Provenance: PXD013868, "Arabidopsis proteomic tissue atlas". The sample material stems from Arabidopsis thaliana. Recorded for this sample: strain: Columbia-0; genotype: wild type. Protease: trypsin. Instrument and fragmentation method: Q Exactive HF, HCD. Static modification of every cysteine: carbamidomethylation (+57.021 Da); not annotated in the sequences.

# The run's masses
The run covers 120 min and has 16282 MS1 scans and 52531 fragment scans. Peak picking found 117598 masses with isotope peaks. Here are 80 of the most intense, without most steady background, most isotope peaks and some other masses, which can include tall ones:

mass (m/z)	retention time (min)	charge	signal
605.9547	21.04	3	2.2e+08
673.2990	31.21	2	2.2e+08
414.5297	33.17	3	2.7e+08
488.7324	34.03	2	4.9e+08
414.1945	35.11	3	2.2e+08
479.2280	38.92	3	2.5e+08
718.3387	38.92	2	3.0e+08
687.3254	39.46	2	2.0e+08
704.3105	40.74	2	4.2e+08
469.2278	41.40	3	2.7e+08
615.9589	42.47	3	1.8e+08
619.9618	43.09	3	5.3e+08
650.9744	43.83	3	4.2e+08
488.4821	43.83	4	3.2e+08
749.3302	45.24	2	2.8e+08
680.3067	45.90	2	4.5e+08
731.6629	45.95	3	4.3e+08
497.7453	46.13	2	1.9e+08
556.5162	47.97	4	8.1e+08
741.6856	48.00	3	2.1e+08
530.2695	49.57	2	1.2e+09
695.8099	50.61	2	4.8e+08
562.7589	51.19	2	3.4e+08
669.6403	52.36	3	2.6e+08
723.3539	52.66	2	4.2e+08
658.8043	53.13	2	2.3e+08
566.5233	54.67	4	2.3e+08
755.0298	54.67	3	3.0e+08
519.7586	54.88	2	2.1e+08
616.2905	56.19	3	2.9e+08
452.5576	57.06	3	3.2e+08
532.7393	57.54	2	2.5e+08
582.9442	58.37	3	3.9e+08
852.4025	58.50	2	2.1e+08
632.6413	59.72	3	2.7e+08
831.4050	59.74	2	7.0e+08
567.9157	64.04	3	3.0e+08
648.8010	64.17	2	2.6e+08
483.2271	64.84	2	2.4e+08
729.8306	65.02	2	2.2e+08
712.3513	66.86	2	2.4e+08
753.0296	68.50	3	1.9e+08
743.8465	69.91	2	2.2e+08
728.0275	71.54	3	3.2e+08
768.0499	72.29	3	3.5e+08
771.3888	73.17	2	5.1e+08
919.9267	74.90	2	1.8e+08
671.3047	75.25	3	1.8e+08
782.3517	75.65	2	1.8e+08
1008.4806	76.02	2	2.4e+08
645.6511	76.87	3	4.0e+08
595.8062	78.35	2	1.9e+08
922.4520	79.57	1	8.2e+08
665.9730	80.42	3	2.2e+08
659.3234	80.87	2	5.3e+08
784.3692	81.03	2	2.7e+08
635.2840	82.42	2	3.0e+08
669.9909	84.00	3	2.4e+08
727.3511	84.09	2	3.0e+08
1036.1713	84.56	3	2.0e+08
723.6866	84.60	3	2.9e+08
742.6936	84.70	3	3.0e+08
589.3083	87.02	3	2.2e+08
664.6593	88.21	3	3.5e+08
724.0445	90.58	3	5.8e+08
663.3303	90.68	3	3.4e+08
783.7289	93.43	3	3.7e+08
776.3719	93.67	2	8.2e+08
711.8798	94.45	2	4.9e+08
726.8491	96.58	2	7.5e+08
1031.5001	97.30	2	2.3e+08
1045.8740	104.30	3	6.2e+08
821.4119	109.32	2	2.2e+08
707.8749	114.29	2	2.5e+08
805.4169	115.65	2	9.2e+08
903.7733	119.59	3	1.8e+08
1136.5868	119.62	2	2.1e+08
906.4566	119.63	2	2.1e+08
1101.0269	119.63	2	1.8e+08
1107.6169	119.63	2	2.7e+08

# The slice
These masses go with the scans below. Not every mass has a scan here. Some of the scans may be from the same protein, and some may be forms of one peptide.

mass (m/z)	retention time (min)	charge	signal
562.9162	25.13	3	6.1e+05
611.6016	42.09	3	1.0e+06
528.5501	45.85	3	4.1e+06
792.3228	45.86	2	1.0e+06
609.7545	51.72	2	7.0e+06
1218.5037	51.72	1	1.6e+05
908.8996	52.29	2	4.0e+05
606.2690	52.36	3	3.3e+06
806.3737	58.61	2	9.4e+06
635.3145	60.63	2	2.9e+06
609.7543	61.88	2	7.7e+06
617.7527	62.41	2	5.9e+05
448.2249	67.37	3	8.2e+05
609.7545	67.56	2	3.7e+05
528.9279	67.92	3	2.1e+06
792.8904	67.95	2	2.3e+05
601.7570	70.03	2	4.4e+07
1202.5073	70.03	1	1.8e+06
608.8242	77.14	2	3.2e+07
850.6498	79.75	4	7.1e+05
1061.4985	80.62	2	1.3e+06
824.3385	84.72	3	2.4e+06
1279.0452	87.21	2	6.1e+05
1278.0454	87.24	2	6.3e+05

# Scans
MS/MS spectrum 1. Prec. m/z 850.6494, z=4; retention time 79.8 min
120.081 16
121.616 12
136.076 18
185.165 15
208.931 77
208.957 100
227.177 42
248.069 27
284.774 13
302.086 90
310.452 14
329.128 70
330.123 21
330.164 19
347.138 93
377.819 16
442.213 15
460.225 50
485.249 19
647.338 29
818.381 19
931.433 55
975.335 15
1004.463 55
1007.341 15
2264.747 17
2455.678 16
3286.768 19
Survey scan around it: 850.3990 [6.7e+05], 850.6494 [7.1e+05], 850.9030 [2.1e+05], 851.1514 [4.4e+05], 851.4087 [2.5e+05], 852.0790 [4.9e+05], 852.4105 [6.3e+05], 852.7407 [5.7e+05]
Best hit: CSVLVSGDSTGTVQFWDSEHGTLLEAHSNHK selected as M+1
Confidence: 60%
Runners-up: none
Source protein: WD repeat-containing protein PCN (PCN, Q8RXU6), if the peptide is right
Peak assignments:
* 120.081 = F immonium
* 248.069 = b(2)
* 329.128 = b(3)-H2O
* 347.138 = b(3)
* 442.213 = b(4)-H2O
* 460.225 = b(4)
* 485.249 = y(4)
* 818.381 = b(8)
* 1004.463 = y(17)++

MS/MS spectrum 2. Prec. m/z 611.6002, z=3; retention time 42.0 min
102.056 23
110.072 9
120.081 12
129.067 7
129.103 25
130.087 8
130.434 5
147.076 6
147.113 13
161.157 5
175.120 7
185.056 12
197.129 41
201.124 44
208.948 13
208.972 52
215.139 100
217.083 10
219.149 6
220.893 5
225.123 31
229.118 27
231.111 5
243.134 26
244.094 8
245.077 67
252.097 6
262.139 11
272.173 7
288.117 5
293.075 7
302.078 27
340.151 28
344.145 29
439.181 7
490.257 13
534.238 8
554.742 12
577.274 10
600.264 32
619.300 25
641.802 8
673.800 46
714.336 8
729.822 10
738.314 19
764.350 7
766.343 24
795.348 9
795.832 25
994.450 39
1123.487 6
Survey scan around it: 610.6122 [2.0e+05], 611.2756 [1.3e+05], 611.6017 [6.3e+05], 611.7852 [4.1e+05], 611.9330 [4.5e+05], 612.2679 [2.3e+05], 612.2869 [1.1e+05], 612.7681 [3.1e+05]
Best hit: ELDEFDQQNHSAM[+15.9949]PR
Confidence: 99%
Runners-up: none
Source protein: E3 ubiquitin-protein ligase CSU1 (CSU1, Q9SY88)
Peak assignments:
* 102.056 = a(1)
* 110.072 = H immonium
* 120.081 = F immonium
* 175.120 = y(1)
* 215.139 = a(2)
* 225.123 = b(2)-H2O
* 243.134 = b(2)
* 272.173 = y(2)
* 340.151 = b(3)-H2O
* 534.238 = y(9)-NH3++
* 577.274 = y(5)
* 600.264 = y(10)++
* 641.802 = y(11)-CH4SO++
* 673.800 = y(11)++
* 714.336 = y(6)
* 738.314 = y(12)++
* 795.832 = y(13)++

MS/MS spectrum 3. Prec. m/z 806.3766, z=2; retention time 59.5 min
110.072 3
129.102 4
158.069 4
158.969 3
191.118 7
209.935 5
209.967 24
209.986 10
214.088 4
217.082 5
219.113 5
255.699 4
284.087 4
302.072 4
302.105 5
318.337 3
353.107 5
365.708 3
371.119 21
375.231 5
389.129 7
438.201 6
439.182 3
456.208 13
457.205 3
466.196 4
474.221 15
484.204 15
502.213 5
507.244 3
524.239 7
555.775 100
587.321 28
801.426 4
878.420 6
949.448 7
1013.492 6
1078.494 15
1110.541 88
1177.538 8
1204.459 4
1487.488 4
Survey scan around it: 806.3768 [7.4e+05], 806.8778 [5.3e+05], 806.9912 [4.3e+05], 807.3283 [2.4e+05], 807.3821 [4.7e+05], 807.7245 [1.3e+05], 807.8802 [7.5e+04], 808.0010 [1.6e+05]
Best hit: EGDSIPPDVDPDTVR
Confidence: 90%
Runners-up: none
Source protein: Protein MULTIPLE CHLOROPLAST DIVISION SITE 1 (MCD1, Q8GWA7)
Peak assignments:
* 217.082 = int. DT
* 284.087 = b(3)-H2O
* 371.119 = b(4)-H2O
* 375.231 = y(3)
* 389.129 = b(4)
* 474.221 = a(5)
* 484.204 = b(5)-H2O
* 502.213 = b(5)
* 507.244 = y(9)++
* 555.775 = y(10)++
* 587.321 = y(5)
* 1013.492 = y(9)
* 1110.541 = y(10)

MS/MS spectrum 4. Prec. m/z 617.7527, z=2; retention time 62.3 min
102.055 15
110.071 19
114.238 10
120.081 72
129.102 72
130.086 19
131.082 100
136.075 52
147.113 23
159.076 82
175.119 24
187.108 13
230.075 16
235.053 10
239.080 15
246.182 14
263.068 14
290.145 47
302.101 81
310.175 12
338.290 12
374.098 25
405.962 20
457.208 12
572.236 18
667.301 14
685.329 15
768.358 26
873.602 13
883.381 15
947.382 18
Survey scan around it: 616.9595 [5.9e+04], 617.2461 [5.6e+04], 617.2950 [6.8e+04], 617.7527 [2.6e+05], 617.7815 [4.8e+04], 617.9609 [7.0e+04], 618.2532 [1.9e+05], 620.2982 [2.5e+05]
Best hit: SAEDM[+15.9949]IDM[+15.9949]YK
Confidence: 99%
Runners-up: none
Source protein: Cytosolic enolase 3 (ENO3, Q9ZW34)
Peak assignments:
* 102.055 = E immonium
* 129.102 = y(1)-H2O
* 130.086 = y(1)-NH3
* 131.082 = a(2)
* 136.075 = Y immonium
* 147.113 = y(1)
* 159.076 = b(2)
* 263.068 = int. DM[+15.9949]
* 310.175 = y(2)
* 457.208 = y(3)
* 572.236 = y(4)
* 667.301 = y(5)-H2O
* 685.329 = y(5)
* 768.358 = y(6)-CH4SO
* 883.381 = y(7)-CH4SO
* 947.382 = y(7)

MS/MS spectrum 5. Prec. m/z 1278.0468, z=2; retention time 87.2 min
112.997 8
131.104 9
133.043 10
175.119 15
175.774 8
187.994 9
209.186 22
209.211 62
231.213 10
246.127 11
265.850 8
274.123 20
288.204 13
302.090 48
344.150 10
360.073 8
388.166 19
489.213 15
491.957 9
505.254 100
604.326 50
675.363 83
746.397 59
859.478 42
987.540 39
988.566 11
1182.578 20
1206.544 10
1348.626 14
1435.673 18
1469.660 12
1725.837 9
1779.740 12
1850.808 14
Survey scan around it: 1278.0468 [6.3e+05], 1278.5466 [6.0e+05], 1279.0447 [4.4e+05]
Best hit: CLNTSEANDDSDDMGALAAVGCLR
Confidence: 99%
Runners-up: none
Source protein: Importin beta-like SAD2 (SAD2, F4IRR2)
Peak assignments:
* 133.043 = a(1)
* 175.119 = y(1)
* 246.127 = a(2)
* 274.123 = b(2)
* 288.204 = y(2)
* 388.166 = b(3)
* 489.213 = b(4)
* 505.254 = y(4)
* 604.326 = y(5)
* 675.363 = y(6)
* 746.397 = y(7)
* 859.478 = y(8)
* 987.540 = y(10)
* 1348.626 = y(13)
* 1435.673 = y(14)
* 1850.808 = y(18)

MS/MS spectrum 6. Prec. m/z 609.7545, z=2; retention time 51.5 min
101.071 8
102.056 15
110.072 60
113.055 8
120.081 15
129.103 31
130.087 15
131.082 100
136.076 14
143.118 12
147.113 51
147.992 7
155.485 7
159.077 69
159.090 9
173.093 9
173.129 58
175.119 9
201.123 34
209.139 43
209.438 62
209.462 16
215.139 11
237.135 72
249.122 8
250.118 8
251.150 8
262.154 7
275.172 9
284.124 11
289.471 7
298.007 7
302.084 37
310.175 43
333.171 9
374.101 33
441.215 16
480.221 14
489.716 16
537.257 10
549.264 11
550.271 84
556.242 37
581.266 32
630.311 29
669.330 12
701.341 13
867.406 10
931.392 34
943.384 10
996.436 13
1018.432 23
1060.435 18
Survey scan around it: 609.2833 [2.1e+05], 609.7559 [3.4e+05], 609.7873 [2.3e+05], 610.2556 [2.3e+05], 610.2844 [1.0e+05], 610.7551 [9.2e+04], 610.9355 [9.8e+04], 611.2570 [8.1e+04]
Relative to scan 4, the neutral mass is about 16.00 Da lighter. The peaks in common include scan 4's b(2), y(1) and y(2). Shifted by that mass: scan 4's y(3) to 441.215, y(4) to 556.242, y(5) to 669.330, y(7) to 931.392.
Best hit: SAEDM[+15.9949]IDMYK
Confidence: 99%
Runners-up: none
Source protein: Cytosolic enolase 3 (ENO3, Q9ZW34)
Peak assignments:
* 102.056 = E immonium
* 129.103 = y(1)-H2O
* 130.087 = y(1)-NH3
* 131.082 = a(2)
* 136.076 = Y immonium
* 147.113 = y(1)
* 159.077 = b(2)
* 310.175 = y(2)
* 441.215 = y(3)
* 556.242 = y(4)
* 669.330 = y(5)
* 931.392 = y(7)
* 996.436 = y(8)-CH4SO
* 1060.435 = y(8)

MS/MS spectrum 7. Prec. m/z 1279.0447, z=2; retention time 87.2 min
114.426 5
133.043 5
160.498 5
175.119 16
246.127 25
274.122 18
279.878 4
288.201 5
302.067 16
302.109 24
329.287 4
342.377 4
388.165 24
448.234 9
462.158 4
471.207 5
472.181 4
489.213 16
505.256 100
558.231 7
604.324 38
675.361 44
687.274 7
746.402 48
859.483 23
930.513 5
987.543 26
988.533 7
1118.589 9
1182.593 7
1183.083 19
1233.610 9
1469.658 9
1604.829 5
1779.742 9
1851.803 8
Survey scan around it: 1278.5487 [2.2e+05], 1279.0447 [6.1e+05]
Best hit: CLNTSEANDDSDDMGALAAVGCLR selected as M+2
Confidence: 95%
Runners-up: CLNTSEAN[+0.9840]DDSDDMGALAAVGCLR selected as M+1 (5%)
The 1 Da shift has two readings: isotope or deamidation.
Source protein: Importin beta-like SAD2 (SAD2, F4IRR2)
Peak assignments, assuming the first:
* 133.043 = a(1)
* 175.119 = y(1)
* 246.127 = a(2)
* 274.122 = b(2)
* 288.201 = y(2)
* 388.165 = b(3)
* 448.234 = y(3)
* 471.207 = b(4)-H2O
* 472.181 = b(4)-NH3
* 489.213 = b(4)
* 505.256 = y(4)
* 558.231 = b(5)-H2O
* 604.324 = y(5)
* 675.361 = y(6)
* 687.274 = b(6)-H2O
* 746.402 = y(7)
* 859.483 = y(8)
* 930.513 = y(9)
* 987.543 = y(10)
* 1118.589 = y(11)
* 1233.610 = y(12)

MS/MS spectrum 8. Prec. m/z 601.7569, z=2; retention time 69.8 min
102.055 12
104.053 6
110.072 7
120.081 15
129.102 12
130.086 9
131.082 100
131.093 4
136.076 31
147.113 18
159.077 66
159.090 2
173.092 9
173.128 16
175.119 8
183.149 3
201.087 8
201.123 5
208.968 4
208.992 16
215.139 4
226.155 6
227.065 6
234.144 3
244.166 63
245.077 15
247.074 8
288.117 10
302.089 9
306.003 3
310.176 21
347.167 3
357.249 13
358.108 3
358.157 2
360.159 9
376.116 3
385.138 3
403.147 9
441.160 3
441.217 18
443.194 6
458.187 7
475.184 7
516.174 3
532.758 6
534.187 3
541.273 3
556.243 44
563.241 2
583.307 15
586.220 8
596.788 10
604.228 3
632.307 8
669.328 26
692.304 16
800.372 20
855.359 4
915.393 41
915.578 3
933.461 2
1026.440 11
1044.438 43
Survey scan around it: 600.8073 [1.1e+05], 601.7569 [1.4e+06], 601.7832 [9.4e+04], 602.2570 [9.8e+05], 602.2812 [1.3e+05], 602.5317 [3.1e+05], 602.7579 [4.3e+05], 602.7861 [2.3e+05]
Compared with scan 6, this peptide measures about 16.00 Da lighter. Recurring here: that scan's b(2), y(1), y(2), y(3), y(4) and y(5). Shifted by that mass: that scan's y(7) to 915.393, y(8) to 1044.438.
Best hit: SAEDMIDMYK
Confidence: 99%
Runners-up: none
Source protein: Cytosolic enolase 3 (ENO3, Q9ZW34)
Peak assignments:
* 102.055 = E immonium
* 104.053 = M immonium
* 129.102 = y(1)-H2O
* 130.086 = y(1)-NH3
* 131.082 = a(2)
* 136.076 = Y immonium
* 147.113 = y(1)
* 159.077 = b(2)
* 173.092 = int. AE-CO
* 201.087 = int. AE
* 227.065 = int. ED-H2O
* 245.077 = int. ED
* 247.074 = int. DM
* 288.117 = b(3)
* 310.176 = y(2)
* 358.108 = int. EDM-H2O
* 360.159 = int. DMI
* 376.116 = int. EDM
* 385.138 = b(4)-H2O
* 403.147 = b(4)
* 441.217 = y(3)
* 475.184 = int. DMID
* 516.174 = b(5)-H2O
* 534.187 = b(5)
* 556.243 = y(4)
* 669.328 = y(5)
* 800.372 = y(6)
* 915.393 = y(7)
* 1044.438 = y(8)

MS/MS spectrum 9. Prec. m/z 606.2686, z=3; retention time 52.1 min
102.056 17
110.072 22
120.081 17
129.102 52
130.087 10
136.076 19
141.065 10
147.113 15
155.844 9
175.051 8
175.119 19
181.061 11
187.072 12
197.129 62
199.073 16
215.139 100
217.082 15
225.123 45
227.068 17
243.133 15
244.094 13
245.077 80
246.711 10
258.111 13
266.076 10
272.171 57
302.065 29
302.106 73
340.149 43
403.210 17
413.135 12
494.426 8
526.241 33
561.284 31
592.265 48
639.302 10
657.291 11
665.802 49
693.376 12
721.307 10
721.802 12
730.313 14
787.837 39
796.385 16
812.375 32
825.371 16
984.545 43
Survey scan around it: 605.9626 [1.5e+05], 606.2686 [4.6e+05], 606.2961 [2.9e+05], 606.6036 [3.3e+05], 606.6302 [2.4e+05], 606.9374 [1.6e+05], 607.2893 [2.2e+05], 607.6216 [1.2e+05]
Relative to scan 2, the neutral mass is about 15.99 Da lighter. Shared peaks include scan 2's b(2), y(1) and y(2). Moved by the same mass, divided by the ion's charge: scan 2's y(5) to 561.284, y(10)++ to 592.265, y(11)++ to 665.802, y(12)++ to 730.313, y(13)++ to 787.837.
Best hit: ELDEFDQQNHSAMPR
Confidence: 99%
Runners-up: none
Source protein: E3 ubiquitin-protein ligase CSU1 (CSU1, Q9SY88)
Peak assignments:
* 102.056 = a(1)
* 110.072 = H immonium
* 120.081 = F immonium
* 175.119 = y(1)
* 215.139 = a(2)
* 217.082 = int. DE-CO
* 225.123 = b(2)-H2O
* 227.068 = int. DE-H2O
* 243.133 = b(2)
* 244.094 = int. DQ
* 245.077 = int. DE
* 272.171 = y(2)
* 340.149 = b(3)-H2O
* 403.210 = y(3)
* 526.241 = y(9)-NH3++
* 561.284 = y(5)
* 592.265 = y(10)++
* 657.291 = y(11)-NH3++
* 665.802 = y(11)++
* 721.307 = y(12)-H2O++
* 721.802 = y(12)-NH3++
* 730.313 = y(12)++
* 787.837 = y(13)++
* 812.375 = y(7)

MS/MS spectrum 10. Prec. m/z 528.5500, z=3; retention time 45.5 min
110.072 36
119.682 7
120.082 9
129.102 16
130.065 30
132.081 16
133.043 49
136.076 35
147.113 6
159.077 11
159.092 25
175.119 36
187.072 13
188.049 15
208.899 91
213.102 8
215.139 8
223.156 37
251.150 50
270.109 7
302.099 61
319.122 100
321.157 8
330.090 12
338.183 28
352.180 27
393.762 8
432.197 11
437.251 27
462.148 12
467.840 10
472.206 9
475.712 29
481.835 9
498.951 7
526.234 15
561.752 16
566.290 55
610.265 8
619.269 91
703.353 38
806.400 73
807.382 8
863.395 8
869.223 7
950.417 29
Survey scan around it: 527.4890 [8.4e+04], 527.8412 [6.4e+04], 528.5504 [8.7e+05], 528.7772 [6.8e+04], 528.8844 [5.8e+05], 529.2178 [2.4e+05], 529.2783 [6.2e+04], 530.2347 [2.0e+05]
Best hit: CWDATSCHEVYR
Confidence: 99%
Runners-up: none
Source protein: WD repeat-containing protein PCN (PCN, Q8RXU6)
Peak assignments:
* 110.072 = H immonium
* 133.043 = a(1)
* 136.076 = Y immonium
* 159.077 = int. DA-CO
* 159.092 = W immonium
* 175.119 = y(1)
* 187.072 = int. DA
* 319.122 = a(2)
* 321.157 = y(2)-NH3
* 338.183 = y(2)
* 352.180 = y(5)++
* 432.197 = y(6)++
* 437.251 = y(3)
* 462.148 = b(3)
* 475.712 = y(7)++
* 526.234 = y(8)++
* 561.752 = y(9)++
* 566.290 = y(4)
* 610.265 = y(10)-H2O++
* 619.269 = y(10)++
* 703.353 = y(5)
* 950.417 = y(7)

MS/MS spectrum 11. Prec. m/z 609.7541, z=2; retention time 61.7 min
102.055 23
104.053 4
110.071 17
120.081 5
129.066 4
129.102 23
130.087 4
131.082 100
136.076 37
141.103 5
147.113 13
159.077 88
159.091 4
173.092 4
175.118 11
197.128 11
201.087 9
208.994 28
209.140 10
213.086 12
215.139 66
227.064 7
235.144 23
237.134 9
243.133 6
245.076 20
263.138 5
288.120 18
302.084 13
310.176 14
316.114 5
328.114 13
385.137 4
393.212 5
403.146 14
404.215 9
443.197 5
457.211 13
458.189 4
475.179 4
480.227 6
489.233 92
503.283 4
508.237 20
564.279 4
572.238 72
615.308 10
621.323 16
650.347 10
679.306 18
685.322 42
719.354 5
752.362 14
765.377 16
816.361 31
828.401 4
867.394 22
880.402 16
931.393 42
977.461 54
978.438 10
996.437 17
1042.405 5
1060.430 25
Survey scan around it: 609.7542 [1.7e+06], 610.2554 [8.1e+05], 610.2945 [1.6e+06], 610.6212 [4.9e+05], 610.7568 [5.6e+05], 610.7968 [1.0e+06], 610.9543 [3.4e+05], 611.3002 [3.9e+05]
Same precursor as scan 6, but 10 min later. A modification may sit on another residue here, which would move the fragments between the two sites. Recurring here: scan 6's b(2), y(1), y(2), y(7) and y(8).
Best hit: SAEDMIDM[+15.9949]YK
Confidence: 99%
Runners-up: none
Source protein: Cytosolic enolase 3 (ENO3, Q9ZW34)
Peak assignments:
* 102.055 = E immonium
* 104.053 = M immonium
* 129.102 = y(1)-H2O
* 130.087 = y(1)-NH3
* 131.082 = a(2)
* 136.076 = Y immonium
* 147.113 = y(1)
* 159.077 = b(2)
* 173.092 = int. AE-CO
* 201.087 = int. AE
* 227.064 = int. ED-H2O
* 245.076 = int. ED
* 288.120 = b(3)
* 310.176 = y(2)
* 316.114 = int. AED
* 385.137 = b(4)-H2O
* 393.212 = y(3)-CH4SO
* 403.146 = b(4)
* 457.211 = y(3)
* 508.237 = y(4)-CH4SO
* 572.238 = y(4)
* 621.323 = y(5)-CH4SO
* 685.322 = y(5)
* 752.362 = y(6)-CH4SO
* 816.361 = y(6)
* 867.394 = y(7)-CH4SO
* 931.393 = y(7)
* 996.437 = y(8)-CH4SO
* 1060.430 = y(8)
Further peaks fit a co-eluting peptide: EIPDDFVQEK (2+), giving b(2) 243.133, y(3) 404.215, y(4) 503.283, y(5) 650.347, y(6) 765.377, y(7) 880.402, y(8) 977.461

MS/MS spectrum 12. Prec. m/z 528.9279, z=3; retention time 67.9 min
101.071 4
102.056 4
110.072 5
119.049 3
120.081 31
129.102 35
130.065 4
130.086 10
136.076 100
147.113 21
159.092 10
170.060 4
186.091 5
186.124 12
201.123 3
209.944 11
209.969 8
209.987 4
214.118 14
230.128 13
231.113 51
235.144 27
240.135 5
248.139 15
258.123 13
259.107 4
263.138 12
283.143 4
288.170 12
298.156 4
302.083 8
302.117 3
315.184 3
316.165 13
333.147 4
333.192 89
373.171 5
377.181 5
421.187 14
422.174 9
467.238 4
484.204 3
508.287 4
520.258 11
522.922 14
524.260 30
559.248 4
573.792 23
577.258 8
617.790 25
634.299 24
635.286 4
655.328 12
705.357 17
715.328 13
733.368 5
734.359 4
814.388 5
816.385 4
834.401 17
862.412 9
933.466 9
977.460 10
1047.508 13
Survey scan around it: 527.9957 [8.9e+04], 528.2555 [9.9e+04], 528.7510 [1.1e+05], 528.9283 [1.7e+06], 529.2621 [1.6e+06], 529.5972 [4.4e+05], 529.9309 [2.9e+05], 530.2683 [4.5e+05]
Best hit: QFYVNVEKEDWK
Confidence: 99%
Runners-up: none
Source protein: Eukaryotic initiation factor 4A-2 (TIF4A-2, P41377)
Peak assignments:
* 101.071 = a(1)
* 102.056 = E immonium
* 120.081 = F immonium
* 129.102 = y(1)-H2O
* 130.086 = y(1)-NH3
* 136.076 = Y immonium
* 147.113 = y(1)
* 159.092 = W immonium
* 186.124 = int. VN-CO
* 214.118 = int. VN
* 235.144 = int. YV-CO
* 248.139 = a(2)
* 258.123 = b(2)-H2O
* 259.107 = b(2)-NH3
* 263.138 = int. YV
* 315.184 = y(2)-H2O
* 316.165 = y(2)-NH3
* 333.192 = y(2)
* 373.171 = int. KED
* 377.181 = int. YVN
* 421.187 = b(3)-H2O
* 422.174 = b(3)-NH3
* 467.238 = y(7)++
* 520.258 = b(4)-H2O
* 522.922 = precursor-H2O+++
* 524.260 = y(8)++
* 559.248 = y(4)-H2O
* 573.792 = y(9)++
* 577.258 = y(4)
* 617.790 = b(10)-H2O++
* 634.299 = b(5)-H2O
* 635.286 = b(5)-NH3
* 655.328 = y(10)++
* 705.357 = y(5)
* 733.368 = b(6)-H2O
* 816.385 = y(6)-H2O
* 834.401 = y(6)
* 862.412 = b(7)-H2O
* 933.466 = y(7)
* 1047.508 = y(8)

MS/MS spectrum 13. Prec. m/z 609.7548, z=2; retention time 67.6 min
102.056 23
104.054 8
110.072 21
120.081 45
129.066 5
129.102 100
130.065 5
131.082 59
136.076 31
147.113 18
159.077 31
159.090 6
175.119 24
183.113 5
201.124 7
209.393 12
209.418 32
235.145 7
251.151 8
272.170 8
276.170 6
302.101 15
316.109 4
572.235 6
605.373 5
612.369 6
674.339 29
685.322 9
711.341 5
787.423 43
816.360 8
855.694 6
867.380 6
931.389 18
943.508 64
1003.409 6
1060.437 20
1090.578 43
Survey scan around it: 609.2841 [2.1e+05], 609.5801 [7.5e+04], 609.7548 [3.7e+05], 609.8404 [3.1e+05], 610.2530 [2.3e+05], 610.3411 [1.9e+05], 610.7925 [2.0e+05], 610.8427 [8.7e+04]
The same precursor as scan 6, but 16 min later. A modification may sit on another residue here, which would move the fragments between the two sites. Shared peaks include scan 6's b(2), y(1), y(7) and y(8).
Best hit: SAEDMIDM[+15.9949]YK
Confidence: 98%
Runners-up: none
Source protein: Cytosolic enolase 3 (ENO3, Q9ZW34)
Peak assignments:
* 102.056 = E immonium
* 104.054 = M immonium
* 129.102 = y(1)-H2O
* 131.082 = a(2)
* 136.076 = Y immonium
* 147.113 = y(1)
* 159.077 = b(2)
* 572.235 = y(4)
* 685.322 = y(5)
* 816.360 = y(6)
* 931.389 = y(7)
* 1060.437 = y(8)
Further peaks fit a co-eluting peptide: KFGVLANWQR (2+), giving y(1) 175.119, b(2) 276.170, y(5) 674.339, y(6) 787.423, y(8) 943.508, y(9) 1090.578

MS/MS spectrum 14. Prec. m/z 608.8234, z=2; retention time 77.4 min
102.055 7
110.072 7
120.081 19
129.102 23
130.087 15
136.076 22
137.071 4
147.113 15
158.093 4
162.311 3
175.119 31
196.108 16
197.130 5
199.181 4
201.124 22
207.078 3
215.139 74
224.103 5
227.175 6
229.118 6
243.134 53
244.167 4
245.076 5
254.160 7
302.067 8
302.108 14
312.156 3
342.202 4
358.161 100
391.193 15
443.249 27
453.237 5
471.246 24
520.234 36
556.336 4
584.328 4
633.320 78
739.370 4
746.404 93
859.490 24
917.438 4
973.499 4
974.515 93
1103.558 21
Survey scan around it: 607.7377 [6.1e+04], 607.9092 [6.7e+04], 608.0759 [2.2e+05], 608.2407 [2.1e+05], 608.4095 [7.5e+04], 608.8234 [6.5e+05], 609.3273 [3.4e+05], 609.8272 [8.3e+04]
Best hit: LEDILLETDR
Confidence: 99%
Runners-up: none
Source protein: Probable methyltransferase PMT14 (At4g18030, Q94EJ6)
Peak assignments:
* 102.055 = E immonium
* 158.093 = y(1)-NH3
* 175.119 = y(1)
* 199.181 = int. IL-CO
* 201.124 = int. DI-CO
* 215.139 = a(2)
* 227.175 = int. IL
* 229.118 = int. DI
* 243.134 = b(2)
* 245.076 = int. ED
* 342.202 = int. DIL
* 358.161 = b(3)
* 391.193 = y(3)
* 443.249 = a(4)
* 453.237 = b(4)-H2O
* 471.246 = b(4)
* 520.234 = y(4)
* 556.336 = a(5)
* 584.328 = b(5)
* 633.320 = y(5)
* 746.404 = y(6)
* 859.490 = y(7)
* 974.515 = y(8)
* 1103.558 = y(9)

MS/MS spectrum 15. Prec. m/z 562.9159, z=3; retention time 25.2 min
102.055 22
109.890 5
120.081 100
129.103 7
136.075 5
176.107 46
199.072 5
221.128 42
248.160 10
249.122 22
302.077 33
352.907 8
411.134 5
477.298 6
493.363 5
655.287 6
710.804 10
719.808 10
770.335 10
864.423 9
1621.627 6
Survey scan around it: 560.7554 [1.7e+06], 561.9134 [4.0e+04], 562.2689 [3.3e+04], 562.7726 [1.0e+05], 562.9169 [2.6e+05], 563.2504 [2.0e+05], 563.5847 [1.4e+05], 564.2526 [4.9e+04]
Best hit: FTEDNSEEEETKTK
Confidence: 90%
Runners-up: none
Source protein: E3 ubiquitin-protein ligase CSU1 (CSU1, Q9SY88)
Peak assignments:
* 102.055 = E immonium
* 120.081 = F immonium
* 129.103 = y(1)-H2O
* 221.128 = a(2)
* 248.160 = y(2)
* 249.122 = b(2)
* 477.298 = y(4)
* 655.287 = y(11)++
* 710.804 = y(12)-H2O++
* 719.808 = y(12)++
* 770.335 = y(13)++
* 864.423 = y(7)

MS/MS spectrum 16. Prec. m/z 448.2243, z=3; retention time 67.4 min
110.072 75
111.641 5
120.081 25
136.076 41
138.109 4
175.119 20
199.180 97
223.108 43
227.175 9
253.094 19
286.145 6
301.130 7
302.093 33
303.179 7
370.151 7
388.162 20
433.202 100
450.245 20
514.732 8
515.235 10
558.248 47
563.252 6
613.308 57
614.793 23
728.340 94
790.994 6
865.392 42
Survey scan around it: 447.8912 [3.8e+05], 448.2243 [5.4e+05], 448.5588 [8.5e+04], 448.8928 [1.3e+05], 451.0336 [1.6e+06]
Best hit: LLSYHDYFQR selected as M+1
Confidence: 99%
Runners-up: none
Source protein: hypothetical protein (AT9943_LOCUS8378, A0A7G2EGY2)
Peak assignments:
* 110.072 = H immonium
* 120.081 = F immonium
* 136.076 = Y immonium
* 175.119 = y(1)
* 199.180 = a(2)
* 227.175 = b(2)
* 253.094 = int. HD
* 286.145 = y(2)-NH3
* 301.130 = int. YH
* 303.179 = y(2)
* 370.151 = int. SYH-H2O
* 388.162 = int. SYH
* 433.202 = y(6)++
* 450.245 = y(3)
* 514.732 = y(7)++
* 515.235 = y(7)++ 13C
* 558.248 = y(8)++
* 613.308 = y(4)
* 614.793 = y(9)++
* 728.340 = y(5)
* 865.392 = y(6)

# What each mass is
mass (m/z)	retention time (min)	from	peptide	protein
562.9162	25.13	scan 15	FTEDNSEEEETKTK	CSU1
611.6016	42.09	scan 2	ELDEFDQQNHSAM[+15.9949]PR	CSU1
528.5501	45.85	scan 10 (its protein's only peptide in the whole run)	CWDATSCHEVYR	PCN (rests on one peptide)
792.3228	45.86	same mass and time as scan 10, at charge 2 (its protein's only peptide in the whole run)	CWDATSCHEVYR	PCN (rests on one peptide)
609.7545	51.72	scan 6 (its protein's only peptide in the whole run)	SAEDM[+15.9949]IDMYK	ENO3 (rests on one peptide)
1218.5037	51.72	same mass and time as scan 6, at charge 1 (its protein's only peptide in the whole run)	SAEDM[+15.9949]IDMYK	ENO3 (rests on one peptide)
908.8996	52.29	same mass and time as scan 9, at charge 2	ELDEFDQQNHSAMPR	CSU1
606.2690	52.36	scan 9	ELDEFDQQNHSAMPR	CSU1
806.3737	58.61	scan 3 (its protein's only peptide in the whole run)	EGDSIPPDVDPDTVR	MCD1 (rests on one peptide)
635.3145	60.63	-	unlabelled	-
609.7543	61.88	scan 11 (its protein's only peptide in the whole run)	SAEDMIDM[+15.9949]YK	ENO3 (rests on one peptide)
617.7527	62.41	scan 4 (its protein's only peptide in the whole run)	SAEDM[+15.9949]IDM[+15.9949]YK	ENO3 (rests on one peptide)
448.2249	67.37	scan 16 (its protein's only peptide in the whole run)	LLSYHDYFQR selected as M+1	hypothetical protein (A0A7G2EGY2) (rests on one peptide)
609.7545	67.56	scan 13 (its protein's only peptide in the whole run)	SAEDMIDM[+15.9949]YK	ENO3 (rests on one peptide)
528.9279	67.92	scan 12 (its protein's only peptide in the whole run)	QFYVNVEKEDWK	TIF4A-2 (rests on one peptide)
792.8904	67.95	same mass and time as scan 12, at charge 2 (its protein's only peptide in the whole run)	QFYVNVEKEDWK	TIF4A-2 (rests on one peptide)
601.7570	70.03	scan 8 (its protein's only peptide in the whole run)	SAEDMIDMYK	ENO3 (rests on one peptide)
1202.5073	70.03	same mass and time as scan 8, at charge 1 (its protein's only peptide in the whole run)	SAEDMIDMYK	ENO3 (rests on one peptide)
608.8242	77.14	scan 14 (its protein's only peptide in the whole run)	LEDILLETDR	At4g18030 (rests on one peptide)
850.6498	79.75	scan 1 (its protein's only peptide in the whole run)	CSVLVSGDSTGTVQFWDSEHGTLLEAHSNHK selected as M+1 (uncertain)	PCN, if the peptide is right (rests on one peptide)
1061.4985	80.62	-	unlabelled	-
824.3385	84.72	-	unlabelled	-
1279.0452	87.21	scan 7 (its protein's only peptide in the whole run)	CLNTSEANDDSDDMGALAAVGCLR selected as M+2	SAD2 (rests on one peptide)
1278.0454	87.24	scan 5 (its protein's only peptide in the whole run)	CLNTSEANDDSDDMGALAAVGCLR	SAD2 (rests on one peptide)

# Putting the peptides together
- Scans 2, 9 and 15: 2 peptides of E3 ubiquitin-protein ligase CSU1 (CSU1, Q9SY88). These scans cover residues 107-121 and 195-208 of its 310 residues.